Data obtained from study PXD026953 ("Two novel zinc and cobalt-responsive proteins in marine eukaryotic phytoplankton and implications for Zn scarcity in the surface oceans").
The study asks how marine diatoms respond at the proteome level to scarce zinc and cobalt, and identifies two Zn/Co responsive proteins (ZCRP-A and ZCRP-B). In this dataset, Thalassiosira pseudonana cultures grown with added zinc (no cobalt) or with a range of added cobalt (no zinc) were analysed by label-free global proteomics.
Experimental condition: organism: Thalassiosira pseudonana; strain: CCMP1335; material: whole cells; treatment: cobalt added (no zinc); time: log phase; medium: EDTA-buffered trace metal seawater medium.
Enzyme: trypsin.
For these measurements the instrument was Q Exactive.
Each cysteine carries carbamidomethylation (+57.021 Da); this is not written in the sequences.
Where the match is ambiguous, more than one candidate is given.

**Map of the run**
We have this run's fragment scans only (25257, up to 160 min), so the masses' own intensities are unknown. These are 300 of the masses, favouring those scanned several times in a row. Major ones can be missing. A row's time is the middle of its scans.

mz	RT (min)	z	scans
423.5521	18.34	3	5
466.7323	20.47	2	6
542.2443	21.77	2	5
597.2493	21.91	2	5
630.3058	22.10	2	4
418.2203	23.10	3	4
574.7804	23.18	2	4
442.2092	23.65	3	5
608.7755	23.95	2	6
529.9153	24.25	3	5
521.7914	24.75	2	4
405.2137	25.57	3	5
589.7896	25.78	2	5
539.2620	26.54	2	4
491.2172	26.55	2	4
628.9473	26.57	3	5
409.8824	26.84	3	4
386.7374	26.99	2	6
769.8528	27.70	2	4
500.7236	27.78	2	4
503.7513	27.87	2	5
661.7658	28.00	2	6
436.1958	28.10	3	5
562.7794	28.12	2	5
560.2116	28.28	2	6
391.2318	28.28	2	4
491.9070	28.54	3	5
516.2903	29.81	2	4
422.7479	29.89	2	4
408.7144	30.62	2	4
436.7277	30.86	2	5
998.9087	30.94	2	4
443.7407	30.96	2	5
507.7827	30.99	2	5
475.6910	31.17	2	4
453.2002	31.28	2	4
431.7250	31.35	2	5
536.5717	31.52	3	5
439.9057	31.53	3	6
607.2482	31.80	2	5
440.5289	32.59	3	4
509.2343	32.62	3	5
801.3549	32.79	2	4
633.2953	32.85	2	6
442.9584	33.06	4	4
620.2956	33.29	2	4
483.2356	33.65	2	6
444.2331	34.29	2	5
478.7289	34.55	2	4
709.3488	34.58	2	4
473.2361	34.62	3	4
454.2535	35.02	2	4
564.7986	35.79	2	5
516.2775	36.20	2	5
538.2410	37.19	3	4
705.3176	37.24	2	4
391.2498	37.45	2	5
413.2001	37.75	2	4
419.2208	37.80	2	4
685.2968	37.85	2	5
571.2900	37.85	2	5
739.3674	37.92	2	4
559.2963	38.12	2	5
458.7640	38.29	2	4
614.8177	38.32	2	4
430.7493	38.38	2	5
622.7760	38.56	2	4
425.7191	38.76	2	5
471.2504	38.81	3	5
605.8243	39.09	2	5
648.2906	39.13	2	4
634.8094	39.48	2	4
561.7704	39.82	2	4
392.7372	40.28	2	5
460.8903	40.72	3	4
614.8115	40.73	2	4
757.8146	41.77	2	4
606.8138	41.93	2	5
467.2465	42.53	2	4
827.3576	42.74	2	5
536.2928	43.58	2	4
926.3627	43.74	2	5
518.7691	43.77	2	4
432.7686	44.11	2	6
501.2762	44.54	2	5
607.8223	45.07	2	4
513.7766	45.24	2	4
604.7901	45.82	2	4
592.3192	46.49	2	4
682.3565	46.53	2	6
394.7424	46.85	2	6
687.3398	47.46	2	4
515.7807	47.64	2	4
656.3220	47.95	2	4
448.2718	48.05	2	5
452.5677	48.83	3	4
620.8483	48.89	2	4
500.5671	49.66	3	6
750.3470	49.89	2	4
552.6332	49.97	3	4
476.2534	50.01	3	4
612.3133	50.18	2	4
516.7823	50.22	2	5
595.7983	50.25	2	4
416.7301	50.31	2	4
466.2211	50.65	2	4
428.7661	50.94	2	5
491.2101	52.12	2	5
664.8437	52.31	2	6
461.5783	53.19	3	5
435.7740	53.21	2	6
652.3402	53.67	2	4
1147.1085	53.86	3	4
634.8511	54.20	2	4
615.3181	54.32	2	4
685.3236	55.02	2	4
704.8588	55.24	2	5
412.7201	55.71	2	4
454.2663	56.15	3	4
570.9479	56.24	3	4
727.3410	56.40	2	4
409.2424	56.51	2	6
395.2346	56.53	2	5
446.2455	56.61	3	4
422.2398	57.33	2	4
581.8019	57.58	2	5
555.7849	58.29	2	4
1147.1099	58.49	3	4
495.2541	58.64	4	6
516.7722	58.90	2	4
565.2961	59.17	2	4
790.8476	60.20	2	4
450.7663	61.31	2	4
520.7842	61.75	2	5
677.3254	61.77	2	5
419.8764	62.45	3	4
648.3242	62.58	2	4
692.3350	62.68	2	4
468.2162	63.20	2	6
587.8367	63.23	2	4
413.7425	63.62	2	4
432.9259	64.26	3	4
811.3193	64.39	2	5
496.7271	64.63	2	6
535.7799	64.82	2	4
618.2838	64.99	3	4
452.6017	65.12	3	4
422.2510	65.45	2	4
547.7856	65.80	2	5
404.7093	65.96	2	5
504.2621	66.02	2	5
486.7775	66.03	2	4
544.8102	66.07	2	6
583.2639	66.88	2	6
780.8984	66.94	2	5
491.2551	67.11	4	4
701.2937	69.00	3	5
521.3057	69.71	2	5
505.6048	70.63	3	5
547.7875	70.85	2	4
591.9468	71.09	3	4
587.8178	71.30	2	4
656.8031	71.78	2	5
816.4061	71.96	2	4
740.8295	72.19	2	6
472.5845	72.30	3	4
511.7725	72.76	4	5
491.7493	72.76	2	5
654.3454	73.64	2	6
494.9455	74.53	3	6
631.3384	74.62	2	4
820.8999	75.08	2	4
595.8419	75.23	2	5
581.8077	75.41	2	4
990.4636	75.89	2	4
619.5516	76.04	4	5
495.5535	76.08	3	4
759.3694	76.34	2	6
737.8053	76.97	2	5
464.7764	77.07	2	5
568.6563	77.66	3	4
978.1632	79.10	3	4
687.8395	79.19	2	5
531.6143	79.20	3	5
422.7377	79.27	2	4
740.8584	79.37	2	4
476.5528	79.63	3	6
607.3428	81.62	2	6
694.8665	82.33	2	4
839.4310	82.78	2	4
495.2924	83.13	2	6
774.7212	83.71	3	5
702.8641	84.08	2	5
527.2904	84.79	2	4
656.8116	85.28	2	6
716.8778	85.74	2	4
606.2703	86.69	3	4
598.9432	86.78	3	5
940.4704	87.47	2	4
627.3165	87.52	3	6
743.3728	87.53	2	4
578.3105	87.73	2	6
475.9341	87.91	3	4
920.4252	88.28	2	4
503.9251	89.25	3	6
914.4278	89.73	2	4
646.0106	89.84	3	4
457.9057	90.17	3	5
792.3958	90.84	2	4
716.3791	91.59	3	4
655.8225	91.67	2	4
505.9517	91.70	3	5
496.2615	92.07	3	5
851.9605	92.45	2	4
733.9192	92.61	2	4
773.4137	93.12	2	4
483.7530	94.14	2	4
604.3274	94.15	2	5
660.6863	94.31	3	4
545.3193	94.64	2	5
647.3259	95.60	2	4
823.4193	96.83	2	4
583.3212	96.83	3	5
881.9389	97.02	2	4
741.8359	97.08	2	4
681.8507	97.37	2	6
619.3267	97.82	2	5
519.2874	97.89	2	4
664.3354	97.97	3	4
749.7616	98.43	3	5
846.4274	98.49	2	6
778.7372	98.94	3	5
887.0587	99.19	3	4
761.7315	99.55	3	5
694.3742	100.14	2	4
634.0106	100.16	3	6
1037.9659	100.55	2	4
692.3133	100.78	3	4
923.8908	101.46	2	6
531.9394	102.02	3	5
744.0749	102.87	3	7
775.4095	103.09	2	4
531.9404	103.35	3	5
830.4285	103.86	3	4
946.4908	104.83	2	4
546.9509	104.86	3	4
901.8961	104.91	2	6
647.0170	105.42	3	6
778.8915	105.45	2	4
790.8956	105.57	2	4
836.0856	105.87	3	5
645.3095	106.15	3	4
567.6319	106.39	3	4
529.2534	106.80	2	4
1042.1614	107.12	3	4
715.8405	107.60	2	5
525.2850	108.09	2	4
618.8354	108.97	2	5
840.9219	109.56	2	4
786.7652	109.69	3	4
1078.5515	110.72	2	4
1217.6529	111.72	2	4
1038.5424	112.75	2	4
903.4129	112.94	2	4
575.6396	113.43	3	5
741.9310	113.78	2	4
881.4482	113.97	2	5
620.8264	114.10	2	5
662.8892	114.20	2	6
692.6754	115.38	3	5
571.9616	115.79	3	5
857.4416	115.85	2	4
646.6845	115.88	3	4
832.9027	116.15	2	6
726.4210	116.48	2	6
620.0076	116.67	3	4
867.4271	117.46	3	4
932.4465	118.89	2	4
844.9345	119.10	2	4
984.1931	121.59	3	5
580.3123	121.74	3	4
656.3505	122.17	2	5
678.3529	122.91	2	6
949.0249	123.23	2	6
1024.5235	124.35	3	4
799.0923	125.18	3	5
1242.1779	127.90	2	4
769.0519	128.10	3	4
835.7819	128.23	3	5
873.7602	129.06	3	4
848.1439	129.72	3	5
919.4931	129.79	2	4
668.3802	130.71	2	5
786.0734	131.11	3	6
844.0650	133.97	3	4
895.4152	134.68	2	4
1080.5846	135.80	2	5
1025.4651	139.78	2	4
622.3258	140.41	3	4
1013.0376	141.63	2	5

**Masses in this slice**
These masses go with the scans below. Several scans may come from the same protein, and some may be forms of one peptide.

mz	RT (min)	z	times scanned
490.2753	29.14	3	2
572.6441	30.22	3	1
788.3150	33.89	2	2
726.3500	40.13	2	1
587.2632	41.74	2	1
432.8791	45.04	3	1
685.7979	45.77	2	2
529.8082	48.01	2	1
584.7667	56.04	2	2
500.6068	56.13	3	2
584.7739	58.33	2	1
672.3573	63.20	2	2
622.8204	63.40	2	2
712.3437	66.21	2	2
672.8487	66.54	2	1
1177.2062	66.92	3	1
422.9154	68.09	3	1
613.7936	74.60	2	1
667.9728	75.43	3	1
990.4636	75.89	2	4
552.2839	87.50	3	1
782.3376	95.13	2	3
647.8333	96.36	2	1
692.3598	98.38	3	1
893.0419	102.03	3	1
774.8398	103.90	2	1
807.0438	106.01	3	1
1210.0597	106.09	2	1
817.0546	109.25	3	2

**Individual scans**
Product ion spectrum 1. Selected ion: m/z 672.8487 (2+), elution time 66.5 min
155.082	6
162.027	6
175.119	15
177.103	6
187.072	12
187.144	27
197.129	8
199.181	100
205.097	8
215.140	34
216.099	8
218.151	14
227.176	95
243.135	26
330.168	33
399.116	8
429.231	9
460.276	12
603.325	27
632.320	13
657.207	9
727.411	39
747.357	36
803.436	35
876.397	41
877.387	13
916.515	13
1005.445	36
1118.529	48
Leading candidate: ILLEEN[Deamidated]GDEIAK [near certain]
Fragment assignments: 218.15 [y_2] | 460.28 [y_4] | 632.32 [y_6] | 747.36 [y_7] | 876.40 [y_8] | 1005.45 [y_9] | 1118.53 [y_10] | 227.18 [b_2] | 199.18 [a_2] | 215.14 [int(LE-CO)] | 243.14 [int(LE)]

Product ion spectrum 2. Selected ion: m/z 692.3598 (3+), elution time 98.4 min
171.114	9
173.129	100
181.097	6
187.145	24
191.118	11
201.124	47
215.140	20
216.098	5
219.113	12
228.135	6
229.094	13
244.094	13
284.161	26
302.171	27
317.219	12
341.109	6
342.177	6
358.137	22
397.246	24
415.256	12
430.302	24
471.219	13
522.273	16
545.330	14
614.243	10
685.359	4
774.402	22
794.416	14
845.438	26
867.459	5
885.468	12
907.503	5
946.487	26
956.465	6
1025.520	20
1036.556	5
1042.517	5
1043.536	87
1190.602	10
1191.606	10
Leading candidate: SITIINNEFPTANDDLGLK [near certain]
Fragment assignments: 317.22 [y_3] | 430.30 [y_4] | 545.33 [y_5] | 774.40 [y_7] | 845.44 [y_8] | 946.49 [y_9] | 1043.54 [y_10] | 522.27 [y_10(2+)] | 1190.60 [y_11] | 201.12 [b_2] | 302.17 [b_3] | 415.26 [b_4] | 885.47 [b_8] | 1025.52 [y_10-H2O] | 284.16 [b_3-H2O] | 397.25 [b_4-H2O] | 867.46 [b_8-H2O] | 173.13 [a_2] | 171.11 [int(LG)] | 187.15 [int(IT-CO)] | 215.14 [int(IT)] | 216.10 [int(NE-CO)] | 228.14 [int(IN)] | 229.09 [int(NN)] | 244.09 [int(NE)] | 342.18 [int(INN)] | 358.14 [int(NNE)] | 471.22 [int(INNE)] | 614.24 [int(PTANDD)] | 1191.61 [y_11 isotope]

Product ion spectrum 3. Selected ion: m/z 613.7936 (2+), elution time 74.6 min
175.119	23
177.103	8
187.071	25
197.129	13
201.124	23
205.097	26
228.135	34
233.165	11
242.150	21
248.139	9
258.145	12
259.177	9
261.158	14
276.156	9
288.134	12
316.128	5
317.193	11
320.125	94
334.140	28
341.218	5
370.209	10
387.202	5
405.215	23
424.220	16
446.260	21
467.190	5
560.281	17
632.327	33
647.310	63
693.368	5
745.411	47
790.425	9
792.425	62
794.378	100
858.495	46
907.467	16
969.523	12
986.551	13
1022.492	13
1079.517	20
Leading candidate: FGDIFSNEAAR [near certain]
Fragment assignments: 175.12 [y_1] | 317.19 [y_3] | 560.28 [y_5] | 647.31 [y_6] | 794.38 [y_7] | 907.47 [y_8] | 1022.49 [y_9] | 1079.52 [y_10] | 205.10 [b_2] | 320.13 [b_3] | 177.10 [a_2] | 233.17 [int(IF-CO)] | 261.16 [int(IF)]

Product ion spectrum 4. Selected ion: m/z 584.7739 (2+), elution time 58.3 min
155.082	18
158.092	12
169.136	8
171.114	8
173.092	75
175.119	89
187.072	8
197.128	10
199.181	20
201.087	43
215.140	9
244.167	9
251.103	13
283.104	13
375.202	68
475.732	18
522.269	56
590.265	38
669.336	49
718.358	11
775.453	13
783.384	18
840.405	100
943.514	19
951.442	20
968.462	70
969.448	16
Leading candidate: AEQGNFFAER [near certain]
Fragment assignments: 175.12 [y_1] | 375.20 [y_3] | 522.27 [y_4] | 669.34 [y_5] | 783.38 [y_6] | 840.41 [y_7] | 968.46 [y_8] | 201.09 [b_2] | 158.09 [y_1-NH3] | 951.44 [y_8-NH3] | 475.73 [y_8-H2O(2+)] | 173.09 [a_2]

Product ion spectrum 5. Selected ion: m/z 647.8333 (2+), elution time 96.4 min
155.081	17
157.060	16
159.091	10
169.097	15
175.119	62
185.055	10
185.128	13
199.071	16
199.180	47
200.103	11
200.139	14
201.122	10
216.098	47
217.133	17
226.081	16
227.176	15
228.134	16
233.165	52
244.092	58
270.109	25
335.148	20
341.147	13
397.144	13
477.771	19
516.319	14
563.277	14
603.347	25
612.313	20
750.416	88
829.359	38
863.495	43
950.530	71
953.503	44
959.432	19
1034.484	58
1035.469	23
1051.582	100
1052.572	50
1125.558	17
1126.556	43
Leading candidate: NETSLFSEIVR [near certain]
Fragment assignments: 175.12 [y_1] | 516.32 [y_4] | 603.35 [y_5] | 750.42 [y_6] | 863.50 [y_7] | 950.53 [y_8] | 1051.58 [y_9] | 244.09 [b_2] | 226.08 [b_2-H2O] | 216.10 [a_2] | 201.12 [int(SL)]

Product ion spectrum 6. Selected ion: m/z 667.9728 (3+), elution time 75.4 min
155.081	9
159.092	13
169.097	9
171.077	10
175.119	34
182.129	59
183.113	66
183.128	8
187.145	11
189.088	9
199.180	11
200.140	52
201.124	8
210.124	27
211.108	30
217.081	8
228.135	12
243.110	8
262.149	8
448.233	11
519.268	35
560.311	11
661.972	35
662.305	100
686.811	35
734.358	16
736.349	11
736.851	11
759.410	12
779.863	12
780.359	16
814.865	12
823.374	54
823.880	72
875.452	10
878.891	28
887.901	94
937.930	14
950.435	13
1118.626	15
Leading candidate: QVESSVTEGLSESQAWSR with a sodium ion in place of a proton (+21.982 Da); the site is not settled [very likely]
Fragment assignments: 175.12 [y_1] | 262.15 [y_2] | 448.23 [y_3] | 519.27 [y_4] | 734.36 [y_6] | 950.44 [y_8] | 686.81 [y_12(2+)] | 736.35 [y_13(2+)] | 779.86 [y_14(2+)] | 823.37 [y_15(2+)] | 887.90 [y_16(2+)] | 228.14 [b_2] | 814.87 [y_15-NH3(2+)] | 878.89 [y_16-H2O(2+)] | 210.12 [b_2-H2O] | 211.11 [b_2-NH3] | 200.14 [a_2] | 661.97 [parent-H2O(3+)] | 662.31 [parent-NH3(3+)] | 183.11 [int(VT-H2O)] | 189.09 [int(ES-CO)] | 201.12 [int(VT)] | 217.08 [int(ES)] | 159.09 [immonium W] | 736.85 [y_13(2+) isotope] | 780.36 [y_14(2+) isotope] | 823.88 [y_15(2+) isotope]

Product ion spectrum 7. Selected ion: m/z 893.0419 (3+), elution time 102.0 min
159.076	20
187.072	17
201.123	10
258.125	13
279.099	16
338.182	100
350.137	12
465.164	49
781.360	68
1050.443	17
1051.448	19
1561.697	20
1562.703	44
Leading candidate: DAYDIFM[Oxidation]EDPGFKDYCQLDYR [very likely]
Fragment assignments: 338.18 [y_2] | 1561.70 [y_12] | 781.36 [y_12(2+)] | 1050.44 [y_16(2+)] | 187.07 [b_2] | 350.14 [b_3] | 465.16 [b_4] | 159.08 [a_2] | 279.10 [int(YD)]

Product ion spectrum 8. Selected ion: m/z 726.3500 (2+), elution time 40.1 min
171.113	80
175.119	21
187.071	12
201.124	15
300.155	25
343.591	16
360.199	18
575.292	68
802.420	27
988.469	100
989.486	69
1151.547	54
Leading candidate: VAEYGENLSQGQR via the M+1 peak [near certain]
Fragment assignments: 175.12 [y_1] | 360.20 [y_3] | 575.29 [y_5] | 802.42 [y_7] | 1151.55 [y_10] | 171.11 [b_2] | 300.16 [b_3] | 187.07 [int(GE)] | 201.12 [int(LS)]

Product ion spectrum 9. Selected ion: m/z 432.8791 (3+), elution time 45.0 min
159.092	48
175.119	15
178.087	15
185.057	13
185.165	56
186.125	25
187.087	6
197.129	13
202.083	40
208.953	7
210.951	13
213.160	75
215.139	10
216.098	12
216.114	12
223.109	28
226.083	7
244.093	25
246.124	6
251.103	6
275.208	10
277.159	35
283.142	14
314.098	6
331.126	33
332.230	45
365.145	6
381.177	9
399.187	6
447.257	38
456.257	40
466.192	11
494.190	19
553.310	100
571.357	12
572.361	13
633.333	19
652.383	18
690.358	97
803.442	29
Leading candidate: YSNEIGWDGKK [near certain]
Fragment assignments: 275.21 [y_2] | 332.23 [y_3] | 447.26 [y_4] | 633.33 [y_5] | 690.36 [y_6] | 803.44 [y_7] | 251.10 [b_2] | 365.15 [b_3] | 494.19 [b_4] | 223.11 [a_2] | 466.19 [a_4] | 331.13 [int(SNE)] | 159.09 [immonium W]

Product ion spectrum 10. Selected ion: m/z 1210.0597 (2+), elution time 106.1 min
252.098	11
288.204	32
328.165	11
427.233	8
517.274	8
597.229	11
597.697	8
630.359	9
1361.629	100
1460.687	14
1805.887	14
Leading candidate: QAENGNPFTVPENEFDLNDIR [very likely]
Fragment assignments: 288.20 [y_2] | 517.27 [y_4] | 630.36 [y_5] | 1361.63 [y_11] | 1460.69 [y_12] | 1805.89 [y_15] | 597.23 [b_6-NH3]

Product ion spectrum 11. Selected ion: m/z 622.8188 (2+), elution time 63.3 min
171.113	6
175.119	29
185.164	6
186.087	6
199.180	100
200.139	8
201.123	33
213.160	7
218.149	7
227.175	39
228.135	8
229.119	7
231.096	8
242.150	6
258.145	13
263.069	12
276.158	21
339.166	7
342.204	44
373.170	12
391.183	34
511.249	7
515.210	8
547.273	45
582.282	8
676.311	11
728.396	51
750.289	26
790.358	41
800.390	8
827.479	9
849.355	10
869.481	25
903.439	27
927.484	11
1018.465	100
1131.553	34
Leading candidate: ILDLNEGVDEK [very likely]
Fragment assignments: 276.16 [y_2] | 391.18 [y_3] | 547.27 [y_5] | 676.31 [y_6] | 790.36 [y_7] | 903.44 [y_8] | 1018.47 [y_9] | 1131.55 [y_10] | 227.18 [b_2] | 342.20 [b_3] | 258.15 [y_2-H2O] | 373.17 [y_3-H2O] | 199.18 [a_2] | 200.14 [int(LN-CO)] | 201.12 [int(LD-CO)] | 228.14 [int(LN)] | 229.12 [int(LD)]

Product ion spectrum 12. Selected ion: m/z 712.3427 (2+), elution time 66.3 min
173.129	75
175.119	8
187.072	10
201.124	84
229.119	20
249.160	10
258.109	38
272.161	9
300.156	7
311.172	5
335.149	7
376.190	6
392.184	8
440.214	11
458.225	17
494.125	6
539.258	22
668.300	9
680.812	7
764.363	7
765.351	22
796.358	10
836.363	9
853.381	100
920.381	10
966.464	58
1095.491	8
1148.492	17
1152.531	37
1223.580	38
Leading candidate: SLAGEIGQEYNSR [near certain]
Fragment assignments: 175.12 [y_1] | 539.26 [y_4] | 668.30 [y_5] | 796.36 [y_6] | 853.38 [y_7] | 966.46 [y_8] | 1152.53 [y_10] | 201.12 [b_2] | 272.16 [b_3] | 458.23 [b_5] | 311.17 [b_4-H2O] | 440.21 [b_5-H2O] | 173.13 [a_2] | 187.07 [int(GE)] | 258.11 [int(QE)] | 300.16 [int(GEI)]

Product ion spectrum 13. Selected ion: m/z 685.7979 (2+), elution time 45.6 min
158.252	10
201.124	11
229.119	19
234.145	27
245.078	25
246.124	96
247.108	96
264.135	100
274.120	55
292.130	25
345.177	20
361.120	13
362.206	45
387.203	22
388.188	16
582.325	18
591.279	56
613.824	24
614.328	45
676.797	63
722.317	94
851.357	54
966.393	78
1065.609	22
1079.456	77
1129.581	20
Leading candidate: QYLDEMNDQSK [near certain]
Fragment assignments: 234.15 [y_2] | 362.21 [y_3] | 591.28 [y_5] | 722.32 [y_6] | 851.36 [y_7] | 966.39 [y_8] | 1079.46 [y_9] | 292.13 [b_2] | 345.18 [y_3-NH3] | 274.12 [b_2-H2O] | 387.20 [b_3-H2O] | 388.19 [b_3-NH3] | 264.14 [a_2] | 676.80 [parent-H2O(2+)] | 201.12 [int(LD-CO)] | 229.12 [int(LD)] | 245.08 [int(DE)] | 361.12 [int(MND)]

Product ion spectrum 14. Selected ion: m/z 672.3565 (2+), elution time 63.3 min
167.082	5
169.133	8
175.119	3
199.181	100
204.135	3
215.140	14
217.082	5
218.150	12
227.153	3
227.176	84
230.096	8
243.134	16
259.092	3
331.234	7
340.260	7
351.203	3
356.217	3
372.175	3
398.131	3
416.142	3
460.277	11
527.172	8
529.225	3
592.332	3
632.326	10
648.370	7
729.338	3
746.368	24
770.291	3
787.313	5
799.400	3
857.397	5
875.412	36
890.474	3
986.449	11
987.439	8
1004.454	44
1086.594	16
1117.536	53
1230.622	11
Relative to scan 1, the neutral mass is about 0.98 Da lighter. The peaks in common include that scan's b_2, y_2, y_4 and y_6. Moved by the same mass: scan 1's y_7 to 746.37, y_8 to 875.41, y_9 to 1004.45, y_10 to 1117.54.
Leading candidate: ILLEENGDEIAK [near certain]
Fragment assignments: 218.15 [y_2] | 331.23 [y_3] | 460.28 [y_4] | 632.33 [y_6] | 746.37 [y_7] | 875.41 [y_8] | 1004.45 [y_9] | 1117.54 [y_10] | 1230.62 [y_11] | 227.18 [b_2] | 340.26 [b_3] | 729.34 [y_7-NH3] | 857.40 [y_8-H2O] | 986.45 [y_9-H2O] | 199.18 [a_2] | 215.14 [int(LE-CO)] | 243.13 [int(LE)] | 259.09 [int(EE)] | 356.22 [int(LLE)] | 372.18 [int(LEE)] | 416.14 [int(ENGD)]

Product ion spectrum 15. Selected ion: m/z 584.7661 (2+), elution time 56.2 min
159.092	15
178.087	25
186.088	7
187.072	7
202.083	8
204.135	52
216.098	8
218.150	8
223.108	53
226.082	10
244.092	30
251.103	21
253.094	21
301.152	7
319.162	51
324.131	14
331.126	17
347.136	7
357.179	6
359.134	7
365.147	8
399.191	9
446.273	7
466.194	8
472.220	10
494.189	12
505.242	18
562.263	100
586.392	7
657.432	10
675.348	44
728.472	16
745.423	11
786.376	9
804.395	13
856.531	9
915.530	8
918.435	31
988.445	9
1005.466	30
Against scan 9, this peptide measures about 128.10 Da lighter. Recurring here: scan 9's b_2, b_3 and b_4. Moved by the same mass: scan 9's y_3 to 204.14 (y_2 here), y_4 to 319.16 (y_3 here), y_5 to 505.24 (y_4 here), y_6 to 562.26 (y_5 here), y_7 to 675.35 (y_6 here).
Leading candidate: YSNEIGWDGK [near certain]
Fragment assignments: 204.14 [y_2] | 319.16 [y_3] | 505.24 [y_4] | 562.26 [y_5] | 675.35 [y_6] | 804.40 [y_7] | 918.44 [y_8] | 1005.47 [y_9] | 251.10 [b_2] | 365.15 [b_3] | 494.19 [b_4] | 301.15 [y_3-H2O] | 786.38 [y_7-H2O] | 988.45 [y_9-NH3] | 347.14 [b_3-H2O] | 223.11 [a_2] | 466.19 [a_4] | 202.08 [int(SN)] | 216.10 [int(NE-CO)] | 226.08 [int(NE-H2O)] | 244.09 [int(NE)] | 331.13 [int(SNE)] | 357.18 [int(NEI)] | 359.13 [int(GWD)] | 472.22 [int(IGWD)] | 159.09 [immonium W]

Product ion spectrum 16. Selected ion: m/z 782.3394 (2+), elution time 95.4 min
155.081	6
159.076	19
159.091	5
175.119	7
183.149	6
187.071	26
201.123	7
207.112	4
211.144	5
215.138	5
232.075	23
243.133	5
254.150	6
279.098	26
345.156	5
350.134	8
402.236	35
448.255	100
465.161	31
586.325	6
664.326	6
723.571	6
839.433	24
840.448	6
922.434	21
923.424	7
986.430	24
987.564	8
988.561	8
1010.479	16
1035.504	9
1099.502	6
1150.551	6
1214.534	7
Compared with scan 7, the neutral mass is about 1113.44 Da lighter. The peaks in common include that scan's b_2, b_3 and b_4. Shifted by that mass: that scan's y_12 to 448.26 (y_4 here).
Leading candidate: DAYDIFM[Oxidation]EDPGFK [very likely]
Fragment assignments: 448.26 [y_4] | 986.43 [y_8] | 1099.50 [y_9] | 1214.53 [y_10] | 187.07 [b_2] | 350.13 [b_3] | 465.16 [b_4] | 922.43 [y_8-CH4SO] | 159.08 [a_2] | 155.08 [int(PG)] | 279.10 [int(YD)]

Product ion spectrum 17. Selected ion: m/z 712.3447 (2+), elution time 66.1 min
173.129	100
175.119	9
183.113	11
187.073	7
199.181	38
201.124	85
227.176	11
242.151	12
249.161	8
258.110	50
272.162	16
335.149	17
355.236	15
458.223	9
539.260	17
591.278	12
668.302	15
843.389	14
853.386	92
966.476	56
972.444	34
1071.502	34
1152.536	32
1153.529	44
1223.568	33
The same precursor as scan 12 and at about the same time. Recurring here: scan 12's b_3, b_5, y_1, y_4, y_5, y_7, y_8 and y_10.
Leading candidate: SLAGEIGQEYNSR [near certain]
Fragment assignments: 175.12 [y_1] | 539.26 [y_4] | 668.30 [y_5] | 853.39 [y_7] | 966.48 [y_8] | 1152.54 [y_10] | 1223.57 [y_11] | 201.12 [b_2] | 272.16 [b_3] | 458.22 [b_5] | 183.11 [b_2-H2O] | 173.13 [a_2] | 187.07 [int(GE)] | 242.15 [int(LAG)] | 258.11 [int(QE)] | 1153.53 [y_10 isotope]

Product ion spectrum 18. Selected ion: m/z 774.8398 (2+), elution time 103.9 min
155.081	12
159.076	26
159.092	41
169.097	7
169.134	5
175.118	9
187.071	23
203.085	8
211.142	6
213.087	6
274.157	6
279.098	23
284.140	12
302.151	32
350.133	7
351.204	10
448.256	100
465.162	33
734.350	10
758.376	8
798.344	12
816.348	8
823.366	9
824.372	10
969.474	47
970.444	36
Leading candidate: DAYDIFMEDPGFK via the M+1 peak [near certain]
Fragment assignments: 351.20 [y_3] | 448.26 [y_4] | 823.37 [y_7] | 970.44 [y_8] | 187.07 [b_2] | 350.13 [b_3] | 465.16 [b_4] | 159.08 [a_2] | 155.08 [int(PG)] | 213.09 [int(DP)] | 279.10 [int(YD)] | 302.15 [int(PGF)] | 824.37 [y_7 isotope]

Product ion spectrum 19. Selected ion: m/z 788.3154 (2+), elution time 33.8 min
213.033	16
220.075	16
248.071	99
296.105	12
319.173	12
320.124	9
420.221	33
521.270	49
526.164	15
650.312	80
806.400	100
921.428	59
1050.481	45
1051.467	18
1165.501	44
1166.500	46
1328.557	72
Leading candidate: SCYDEDGVETTSGR [near certain]
Fragment assignments: 319.17 [y_3] | 420.22 [y_4] | 521.27 [y_5] | 650.31 [y_6] | 806.40 [y_8] | 921.43 [y_9] | 1050.48 [y_10] | 1165.50 [y_11] | 1328.56 [y_12] | 248.07 [b_2] | 526.16 [b_4] | 220.08 [a_2] | 1166.50 [y_11 isotope]

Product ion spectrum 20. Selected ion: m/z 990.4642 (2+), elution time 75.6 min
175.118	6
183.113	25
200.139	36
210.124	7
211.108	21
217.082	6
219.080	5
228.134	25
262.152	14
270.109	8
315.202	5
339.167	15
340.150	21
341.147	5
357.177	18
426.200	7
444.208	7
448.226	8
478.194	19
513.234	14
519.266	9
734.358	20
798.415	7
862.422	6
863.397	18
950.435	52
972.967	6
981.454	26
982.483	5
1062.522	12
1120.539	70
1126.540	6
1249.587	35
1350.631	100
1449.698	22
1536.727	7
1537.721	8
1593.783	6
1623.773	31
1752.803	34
Against scan 6, this peptide measures about 21.98 Da lighter. The peaks in common include that scan's b_2, y_1, y_2, y_3, y_4, y_6 and y_8.
Leading candidate: QVESSVTEGLSESQAWSR [near certain]
Fragment assignments: 175.12 [y_1] | 262.15 [y_2] | 448.23 [y_3] | 519.27 [y_4] | 734.36 [y_6] | 863.40 [y_7] | 950.44 [y_8] | 1120.54 [y_10] | 1249.59 [y_11] | 1350.63 [y_12] | 1449.70 [y_13] | 1536.73 [y_14] | 1623.77 [y_15] | 1752.80 [y_16] | 228.13 [b_2] | 357.18 [b_3] | 444.21 [b_4] | 210.12 [b_2-H2O] | 211.11 [b_2-NH3] | 339.17 [b_3-H2O] | 340.15 [b_3-NH3] | 426.20 [b_4-H2O] | 513.23 [b_5-H2O] | 200.14 [a_2] | 981.45 [parent-H2O(2+)] | 217.08 [int(ES)] | 1537.72 [y_14 isotope]

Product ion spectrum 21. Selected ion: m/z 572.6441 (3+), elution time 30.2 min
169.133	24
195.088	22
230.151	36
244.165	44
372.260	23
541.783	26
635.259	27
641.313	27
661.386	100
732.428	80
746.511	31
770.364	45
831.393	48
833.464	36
Leading candidate: SNDKPVELTASTTKPK [very likely]
Fragment assignments: 244.17 [y_2] | 372.26 [y_3] | 661.39 [y_6] | 732.43 [y_7] | 833.46 [y_8] | 641.31 [b_6] | 770.36 [b_7] | 230.15 [int(TK)]

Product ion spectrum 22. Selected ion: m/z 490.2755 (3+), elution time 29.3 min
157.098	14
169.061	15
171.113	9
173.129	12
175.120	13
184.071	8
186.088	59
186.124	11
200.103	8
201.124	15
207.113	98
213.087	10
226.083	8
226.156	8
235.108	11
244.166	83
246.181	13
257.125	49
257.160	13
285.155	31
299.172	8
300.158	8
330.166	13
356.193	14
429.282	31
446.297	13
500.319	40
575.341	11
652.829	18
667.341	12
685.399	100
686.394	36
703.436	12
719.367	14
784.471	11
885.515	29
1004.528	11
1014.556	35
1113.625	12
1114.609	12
Leading candidate: VGQAVETVGQAGKPK [near certain]
Fragment assignments: 244.17 [y_2] | 429.28 [y_4] | 500.32 [y_5] | 685.40 [y_7] | 784.47 [y_8] | 885.52 [y_9] | 1014.56 [y_10] | 1113.63 [y_11] | 157.10 [b_2] | 285.16 [b_3] | 356.19 [b_4] | 226.16 [y_2-H2O] | 667.34 [b_7-H2O] | 257.16 [a_3] | 171.11 [int(AV)] | 173.13 [int(TV-CO)] | 186.09 [int(GQ)] | 186.12 [int(GK)] | 200.10 [int(QA)] | 201.12 [int(TV)] | 257.13 [int(GQA)] | 299.17 [int(QAV)] | 330.17 [int(VET)]
Probably co-isolated: YANNGEDKESLVK, 3+, precursor 489.58. Ions: 235.11 [b_2] | 246.18 [y_2] | 446.30 [y_4] | 575.34 [y_5] | 703.44 [y_6] | 1004.53 [y_9]

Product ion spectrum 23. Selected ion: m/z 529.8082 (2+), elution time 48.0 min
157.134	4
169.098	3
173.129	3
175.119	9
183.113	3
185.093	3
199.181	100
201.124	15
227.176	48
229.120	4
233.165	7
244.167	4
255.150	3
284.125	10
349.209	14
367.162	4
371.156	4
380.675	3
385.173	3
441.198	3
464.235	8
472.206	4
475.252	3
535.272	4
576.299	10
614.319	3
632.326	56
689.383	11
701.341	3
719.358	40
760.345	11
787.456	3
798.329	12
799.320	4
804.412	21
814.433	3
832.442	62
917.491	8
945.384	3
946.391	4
Leading candidate: IIISPADTTK [near certain]
Fragment assignments: 349.21 [y_3] | 464.24 [y_4] | 535.27 [y_5] | 632.33 [y_6] | 719.36 [y_7] | 832.44 [y_8] | 227.18 [b_2] | 614.32 [y_6-H2O] | 701.34 [y_7-H2O] | 814.43 [y_8-H2O] | 199.18 [a_2] | 169.10 [int(PA)] | 173.13 [int(IS-CO)] | 183.11 [int(IS-H2O)] | 185.09 [int(SP)] | 201.12 [int(IS)] | 284.13 [int(PAD)] | 371.16 [int(SPAD)] | 385.17 [int(PADT)]

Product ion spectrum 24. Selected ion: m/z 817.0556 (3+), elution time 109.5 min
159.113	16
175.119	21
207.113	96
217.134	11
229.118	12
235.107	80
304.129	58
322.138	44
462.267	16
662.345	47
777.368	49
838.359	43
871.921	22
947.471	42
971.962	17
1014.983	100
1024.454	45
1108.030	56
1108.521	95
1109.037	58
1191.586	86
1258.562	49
Leading candidate: YASVSAESNVLDPFGLDAESVTR with a sodium ion in place of a proton (+21.982 Da); the site is not settled [toss-up]
Fragment assignments: 175.12 [y_1] | 462.27 [y_4] | 662.35 [y_6] | 777.37 [y_7] | 947.47 [y_9] | 1191.59 [y_11] | 1014.98 [y_19(2+)] | 1108.03 [y_21(2+)] | 235.11 [b_2] | 322.14 [b_3] | 1258.56 [b_12] | 304.13 [b_3-H2O] | 207.11 [a_2] | 229.12 [int(LD)]

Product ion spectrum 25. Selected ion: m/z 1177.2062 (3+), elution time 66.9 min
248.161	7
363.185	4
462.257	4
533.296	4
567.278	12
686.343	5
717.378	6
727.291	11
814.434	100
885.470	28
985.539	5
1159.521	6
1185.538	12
Leading candidate: TSISPEVNDDTPPSADSGDVESNTEVAPPSAVDTK via the M+1 peak [toss-up]
Fragment assignments: 248.16 [y_2] | 363.19 [y_3] | 462.26 [y_4] | 533.30 [y_5] | 717.38 [y_7] | 814.43 [y_8] | 885.47 [y_9] | 1185.54 [y_24(2+)] | 1159.52 [b_11] | 567.28 [int(PPSAVD)]

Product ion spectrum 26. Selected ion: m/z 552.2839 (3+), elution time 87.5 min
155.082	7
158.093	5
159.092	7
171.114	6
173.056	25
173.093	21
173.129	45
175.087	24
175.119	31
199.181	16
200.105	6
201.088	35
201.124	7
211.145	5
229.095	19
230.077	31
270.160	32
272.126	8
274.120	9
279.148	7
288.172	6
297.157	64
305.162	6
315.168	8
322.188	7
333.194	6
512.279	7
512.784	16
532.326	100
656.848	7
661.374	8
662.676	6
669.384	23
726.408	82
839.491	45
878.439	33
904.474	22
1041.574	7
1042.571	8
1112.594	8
Leading candidate: GDGIAEAW[Oxidation]LGHPIFR [very likely]
Fragment assignments: 175.12 [y_1] | 322.19 [y_2] | 532.33 [y_4] | 669.38 [y_5] | 726.41 [y_6] | 839.49 [y_7] | 1041.57 [y_8] | 1112.59 [y_9] | 656.85 [y_11(2+)] | 173.06 [b_2] | 230.08 [b_3] | 158.09 [y_1-NH3] | 305.16 [y_2-NH3] | 171.11 [int(GI)] | 173.09 [int(AE-CO)] | 201.09 [int(AE)] | 211.15 [int(PI)] | 272.13 [int(AEA)] | 274.12 [int(AW[Oxidation])] | 159.09 [immonium W] | 1042.57 [y_8 isotope]

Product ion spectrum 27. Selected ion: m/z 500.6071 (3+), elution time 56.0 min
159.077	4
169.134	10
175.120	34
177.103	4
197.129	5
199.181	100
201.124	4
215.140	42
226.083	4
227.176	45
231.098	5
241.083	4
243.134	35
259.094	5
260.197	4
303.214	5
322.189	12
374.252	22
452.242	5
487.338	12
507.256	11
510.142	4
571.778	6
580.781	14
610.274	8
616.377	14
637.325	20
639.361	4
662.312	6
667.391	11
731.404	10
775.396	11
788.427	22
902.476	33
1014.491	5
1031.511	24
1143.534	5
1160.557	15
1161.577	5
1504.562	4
Compared with scan 14, this peptide measures about 156.10 Da heavier. Recurring here: that scan's b_2. Moved by the same mass: scan 14's y_2 to 374.25 (y_3 here), y_3 to 487.34 (y_4 here), y_4 to 616.38 (y_5 here), y_6 to 788.43 (y_7 here), y_7 to 902.48 (y_8 here).
Leading candidate: ILLEENGDEIAKR [near certain]
Fragment assignments: 175.12 [y_1] | 303.21 [y_2] | 374.25 [y_3] | 487.34 [y_4] | 616.38 [y_5] | 731.40 [y_6] | 788.43 [y_7] | 902.48 [y_8] | 1031.51 [y_9] | 1160.56 [y_10] | 580.78 [y_10(2+)] | 637.33 [y_11(2+)] | 227.18 [b_2] | 1014.49 [y_9-NH3] | 507.26 [y_9-H2O(2+)] | 1143.53 [y_10-NH3] | 571.78 [y_10-H2O(2+)] | 199.18 [a_2] | 215.14 [int(LE-CO)] | 231.10 [int(EE-CO)] | 241.08 [int(EE-H2O)] | 243.13 [int(LE)] | 259.09 [int(EE)]

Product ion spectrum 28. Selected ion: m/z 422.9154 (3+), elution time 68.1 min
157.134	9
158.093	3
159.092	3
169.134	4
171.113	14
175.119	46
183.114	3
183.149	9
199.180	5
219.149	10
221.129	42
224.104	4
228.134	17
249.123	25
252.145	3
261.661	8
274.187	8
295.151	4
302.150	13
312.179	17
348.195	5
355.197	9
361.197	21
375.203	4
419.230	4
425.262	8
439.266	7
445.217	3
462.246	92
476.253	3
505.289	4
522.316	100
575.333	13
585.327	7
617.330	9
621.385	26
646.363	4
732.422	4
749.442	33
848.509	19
Leading candidate: VATFVQVPLHR [near certain]
Fragment assignments: 175.12 [y_1] | 312.18 [y_2] | 425.26 [y_3] | 522.32 [y_4] | 261.66 [y_4(2+)] | 621.39 [y_5] | 749.44 [y_6] | 848.51 [y_7] | 171.11 [b_2] | 419.23 [b_4] | 646.36 [b_6] | 158.09 [y_1-NH3] | 295.15 [y_2-NH3] | 505.29 [y_4-NH3] | 732.42 [y_6-NH3] | 575.33 [y_10-H2O(2+)] | 221.13 [int(TF-CO)] | 228.13 [int(VQ)] | 249.12 [int(TF)] | 348.20 [int(TFV)] | 375.20 [int(FVQ)] | 476.25 [int(TFVQ)]

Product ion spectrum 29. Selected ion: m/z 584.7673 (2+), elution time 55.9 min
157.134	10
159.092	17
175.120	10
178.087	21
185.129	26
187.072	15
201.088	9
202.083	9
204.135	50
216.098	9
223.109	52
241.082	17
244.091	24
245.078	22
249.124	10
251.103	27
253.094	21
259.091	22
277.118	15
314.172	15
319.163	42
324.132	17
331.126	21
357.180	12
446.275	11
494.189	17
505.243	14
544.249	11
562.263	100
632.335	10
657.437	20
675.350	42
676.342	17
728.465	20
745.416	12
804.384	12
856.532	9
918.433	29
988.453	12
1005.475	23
The same precursor as scan 15 and at about the same time. The peaks in common include scan 15's y_2, y_3, y_4, y_5, y_6, y_7, y_8 and y_9.
Leading candidate: YSNEIGWDGK [near certain]
Fragment assignments: 204.14 [y_2] | 319.16 [y_3] | 505.24 [y_4] | 562.26 [y_5] | 675.35 [y_6] | 804.38 [y_7] | 918.43 [y_8] | 1005.48 [y_9] | 251.10 [b_2] | 494.19 [b_4] | 544.25 [y_5-H2O] | 223.11 [a_2] | 202.08 [int(SN)] | 331.13 [int(SNE)] | 357.18 [int(NEI)] | 159.09 [immonium W]

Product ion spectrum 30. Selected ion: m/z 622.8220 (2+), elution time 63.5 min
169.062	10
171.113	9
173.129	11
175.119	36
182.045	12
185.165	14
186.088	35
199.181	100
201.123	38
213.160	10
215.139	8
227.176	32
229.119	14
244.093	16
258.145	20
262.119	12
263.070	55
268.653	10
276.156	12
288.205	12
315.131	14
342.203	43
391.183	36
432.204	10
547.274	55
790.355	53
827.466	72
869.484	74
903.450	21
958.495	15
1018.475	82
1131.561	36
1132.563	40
The same precursor as scan 11 and at about the same time. The peaks in common include scan 11's b_3, y_2, y_3, y_5, y_7, y_8, y_9 and y_10.
Leading candidate: ILDLNEGVDEK [near certain]
Fragment assignments: 276.16 [y_2] | 391.18 [y_3] | 547.27 [y_5] | 790.36 [y_7] | 903.45 [y_8] | 1018.48 [y_9] | 1131.56 [y_10] | 227.18 [b_2] | 342.20 [b_3] | 258.15 [y_2-H2O] | 199.18 [a_2] | 201.12 [int(LD-CO)] | 229.12 [int(LD)] | 244.09 [int(NE)] | 1132.56 [y_10 isotope]

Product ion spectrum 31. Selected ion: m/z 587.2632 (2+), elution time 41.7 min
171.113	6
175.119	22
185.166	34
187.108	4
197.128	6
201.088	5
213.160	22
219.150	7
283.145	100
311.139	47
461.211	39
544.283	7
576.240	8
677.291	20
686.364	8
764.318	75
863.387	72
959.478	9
Leading candidate: YFVSTDGGGDR [near certain]
Fragment assignments: 175.12 [y_1] | 461.21 [y_5] | 576.24 [y_6] | 677.29 [y_7] | 764.32 [y_8] | 863.39 [y_9] | 311.14 [b_2] | 283.15 [a_2] | 187.11 [int(VS)]

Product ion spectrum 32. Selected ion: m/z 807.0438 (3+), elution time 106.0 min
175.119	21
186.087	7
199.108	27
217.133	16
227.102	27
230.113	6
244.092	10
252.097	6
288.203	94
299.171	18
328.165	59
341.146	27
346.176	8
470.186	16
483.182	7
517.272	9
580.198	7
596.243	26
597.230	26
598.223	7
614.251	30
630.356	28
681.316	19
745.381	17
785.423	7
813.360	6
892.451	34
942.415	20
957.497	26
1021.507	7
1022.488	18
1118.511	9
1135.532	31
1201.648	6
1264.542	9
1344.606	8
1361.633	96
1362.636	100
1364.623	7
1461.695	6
The same neutral mass as scan 10, at another charge and at about the same time. Recurring here: scan 10's y_2, y_4, y_5 and y_11.
Leading candidate: QAENGNPFTVPENEFDLNDIR [near certain]
Fragment assignments: 175.12 [y_1] | 288.20 [y_2] | 517.27 [y_4] | 630.36 [y_5] | 745.38 [y_6] | 892.45 [y_7] | 1135.53 [y_9] | 1361.63 [y_11] | 681.32 [y_11(2+)] | 614.25 [b_6] | 1118.51 [y_9-NH3] | 1344.61 [y_11-NH3] | 483.18 [b_5-NH3] | 596.24 [b_6-H2O] | 597.23 [b_6-NH3] | 199.11 [int(PE-CO)] | 227.10 [int(PE)] | 244.09 [int(EN)] | 328.17 [int(PFT-H2O)] | 341.15 [int(PEN)] | 346.18 [int(PFT)] | 470.19 [int(PENE)] | 1362.64 [y_11 isotope]

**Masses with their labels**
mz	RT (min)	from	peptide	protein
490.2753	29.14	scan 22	VGQAVETVGQAGKPK	RPN1
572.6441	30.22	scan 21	SNDKPVELTASTTKPK	RPN1
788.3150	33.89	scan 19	SCYDEDGVETTSGR	SSD domain-containing protein (B8BTM9)
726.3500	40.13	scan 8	VAEYGENLSQGQR via the M+1 peak	ABC transporter (B8C0F8)
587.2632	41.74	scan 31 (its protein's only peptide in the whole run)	YFVSTDGGGDR	FAD-binding domain-containing protein (B8C448) (rests on one peptide)
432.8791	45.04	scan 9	YSNEIGWDGKK	SSD domain-containing protein (B8BTM9)
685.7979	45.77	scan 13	QYLDEMNDQSK	SSD domain-containing protein (B8BTM9)
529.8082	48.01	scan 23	IIISPADTTK	Uncharacterized protein (B8BVD5)
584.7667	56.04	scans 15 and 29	YSNEIGWDGK	SSD domain-containing protein (B8BTM9)
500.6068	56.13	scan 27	ILLEENGDEIAKR	SSD domain-containing protein (B8BTM9)
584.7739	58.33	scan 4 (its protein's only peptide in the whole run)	AEQGNFFAER	Haem-binding uptake Tiki superfamily ChaN domain-containing protein (B5YM17) (rests on one peptide)
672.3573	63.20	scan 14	ILLEENGDEIAK	SSD domain-containing protein (B8BTM9)
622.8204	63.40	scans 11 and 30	ILDLNEGVDEK	RPN1
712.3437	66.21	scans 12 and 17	SLAGEIGQEYNSR	RPN1
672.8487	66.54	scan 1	ILLEEN[Deamidated]GDEIAK	SSD domain-containing protein (B8BTM9)
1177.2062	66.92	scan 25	TSISPEVNDDTPPSADSGDVESNTEVAPPSAVDTK via the M+1 peak (uncertain)	SSD domain-containing protein (B8BTM9), if the peptide is right
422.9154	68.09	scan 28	VATFVQVPLHR	SSD domain-containing protein (B8BTM9)
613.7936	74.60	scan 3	FGDIFSNEAAR	Uncharacterized protein (B8BVD5)
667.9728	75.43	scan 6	QVESSVTEGLSESQAWSR, carrying a sodium ion in place of a proton (+21.982 Da) at an undetermined site	psbB
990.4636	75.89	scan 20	QVESSVTEGLSESQAWSR	psbB
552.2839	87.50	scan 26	GDGIAEAW[Oxidation]LGHPIFR	psbB
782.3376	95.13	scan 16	DAYDIFM[Oxidation]EDPGFK	SSD domain-containing protein (B8BTM9)
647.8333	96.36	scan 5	NETSLFSEIVR	ABC transporter (B8C0F8)
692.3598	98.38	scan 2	SITIINNEFPTANDDLGLK	SSD domain-containing protein (B8BTM9)
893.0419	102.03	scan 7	DAYDIFM[Oxidation]EDPGFKDYCQLDYR	SSD domain-containing protein (B8BTM9)
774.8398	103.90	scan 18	DAYDIFMEDPGFK via the M+1 peak	SSD domain-containing protein (B8BTM9)
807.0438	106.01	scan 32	QAENGNPFTVPENEFDLNDIR	SSD domain-containing protein (B8BTM9)
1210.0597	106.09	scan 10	QAENGNPFTVPENEFDLNDIR	SSD domain-containing protein (B8BTM9)
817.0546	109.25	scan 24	YASVSAESNVLDPFGLDAESVTR with a sodium ion in place of a proton (+21.982 Da) (unlocalised) (only a guess)	SSD domain-containing protein (B8BTM9), if the peptide is right

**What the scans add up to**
- Scans 1, 2, 7, 9, 10, 13, 14, 15, 16, 18, 19, 27, 28, 29 and 32: 11 peptides of SSD domain-containing protein (THAPSDRAFT_21161, B8BTM9, Thalassiosira pseudonana). These scans cover residues 148-168, 230-250, 427-437, 651-663, 674-684, 724-742 and 862-886 of its 1118 residues. Scans 24 and 25 may belong here too.
- Scans 3 and 23: 2 peptides of Uncharacterized protein (THAPSDRAFT_2799, B8BVD5, Thalassiosira pseudonana). These scans cover residues 83-93 and 119-128 of its 168 residues.
- Scans 5 and 8: 2 peptides of ABC transporter (THAPSDRAFT_33580, B8C0F8, Thalassiosira pseudonana). These scans cover residues 1035-1047 and 1129-1139 of its 1151 residues.
- Scans 6, 20 and 26: 2 peptides of Photosystem II CP47 reaction center protein (psbB, A0T0P5, Thalassiosira pseudonana). These scans cover residues 287-304 and 333-347 of its 509 residues.
- Scans 11, 12, 17, 21, 22 and 30: 4 peptides of 26S proteasome regulatory subunit RPN1 2 (RPN1, B8C241, Thalassiosira pseudonana). These scans cover residues 5-20, 157-169, 218-228 and 837-851 of its 903 residues.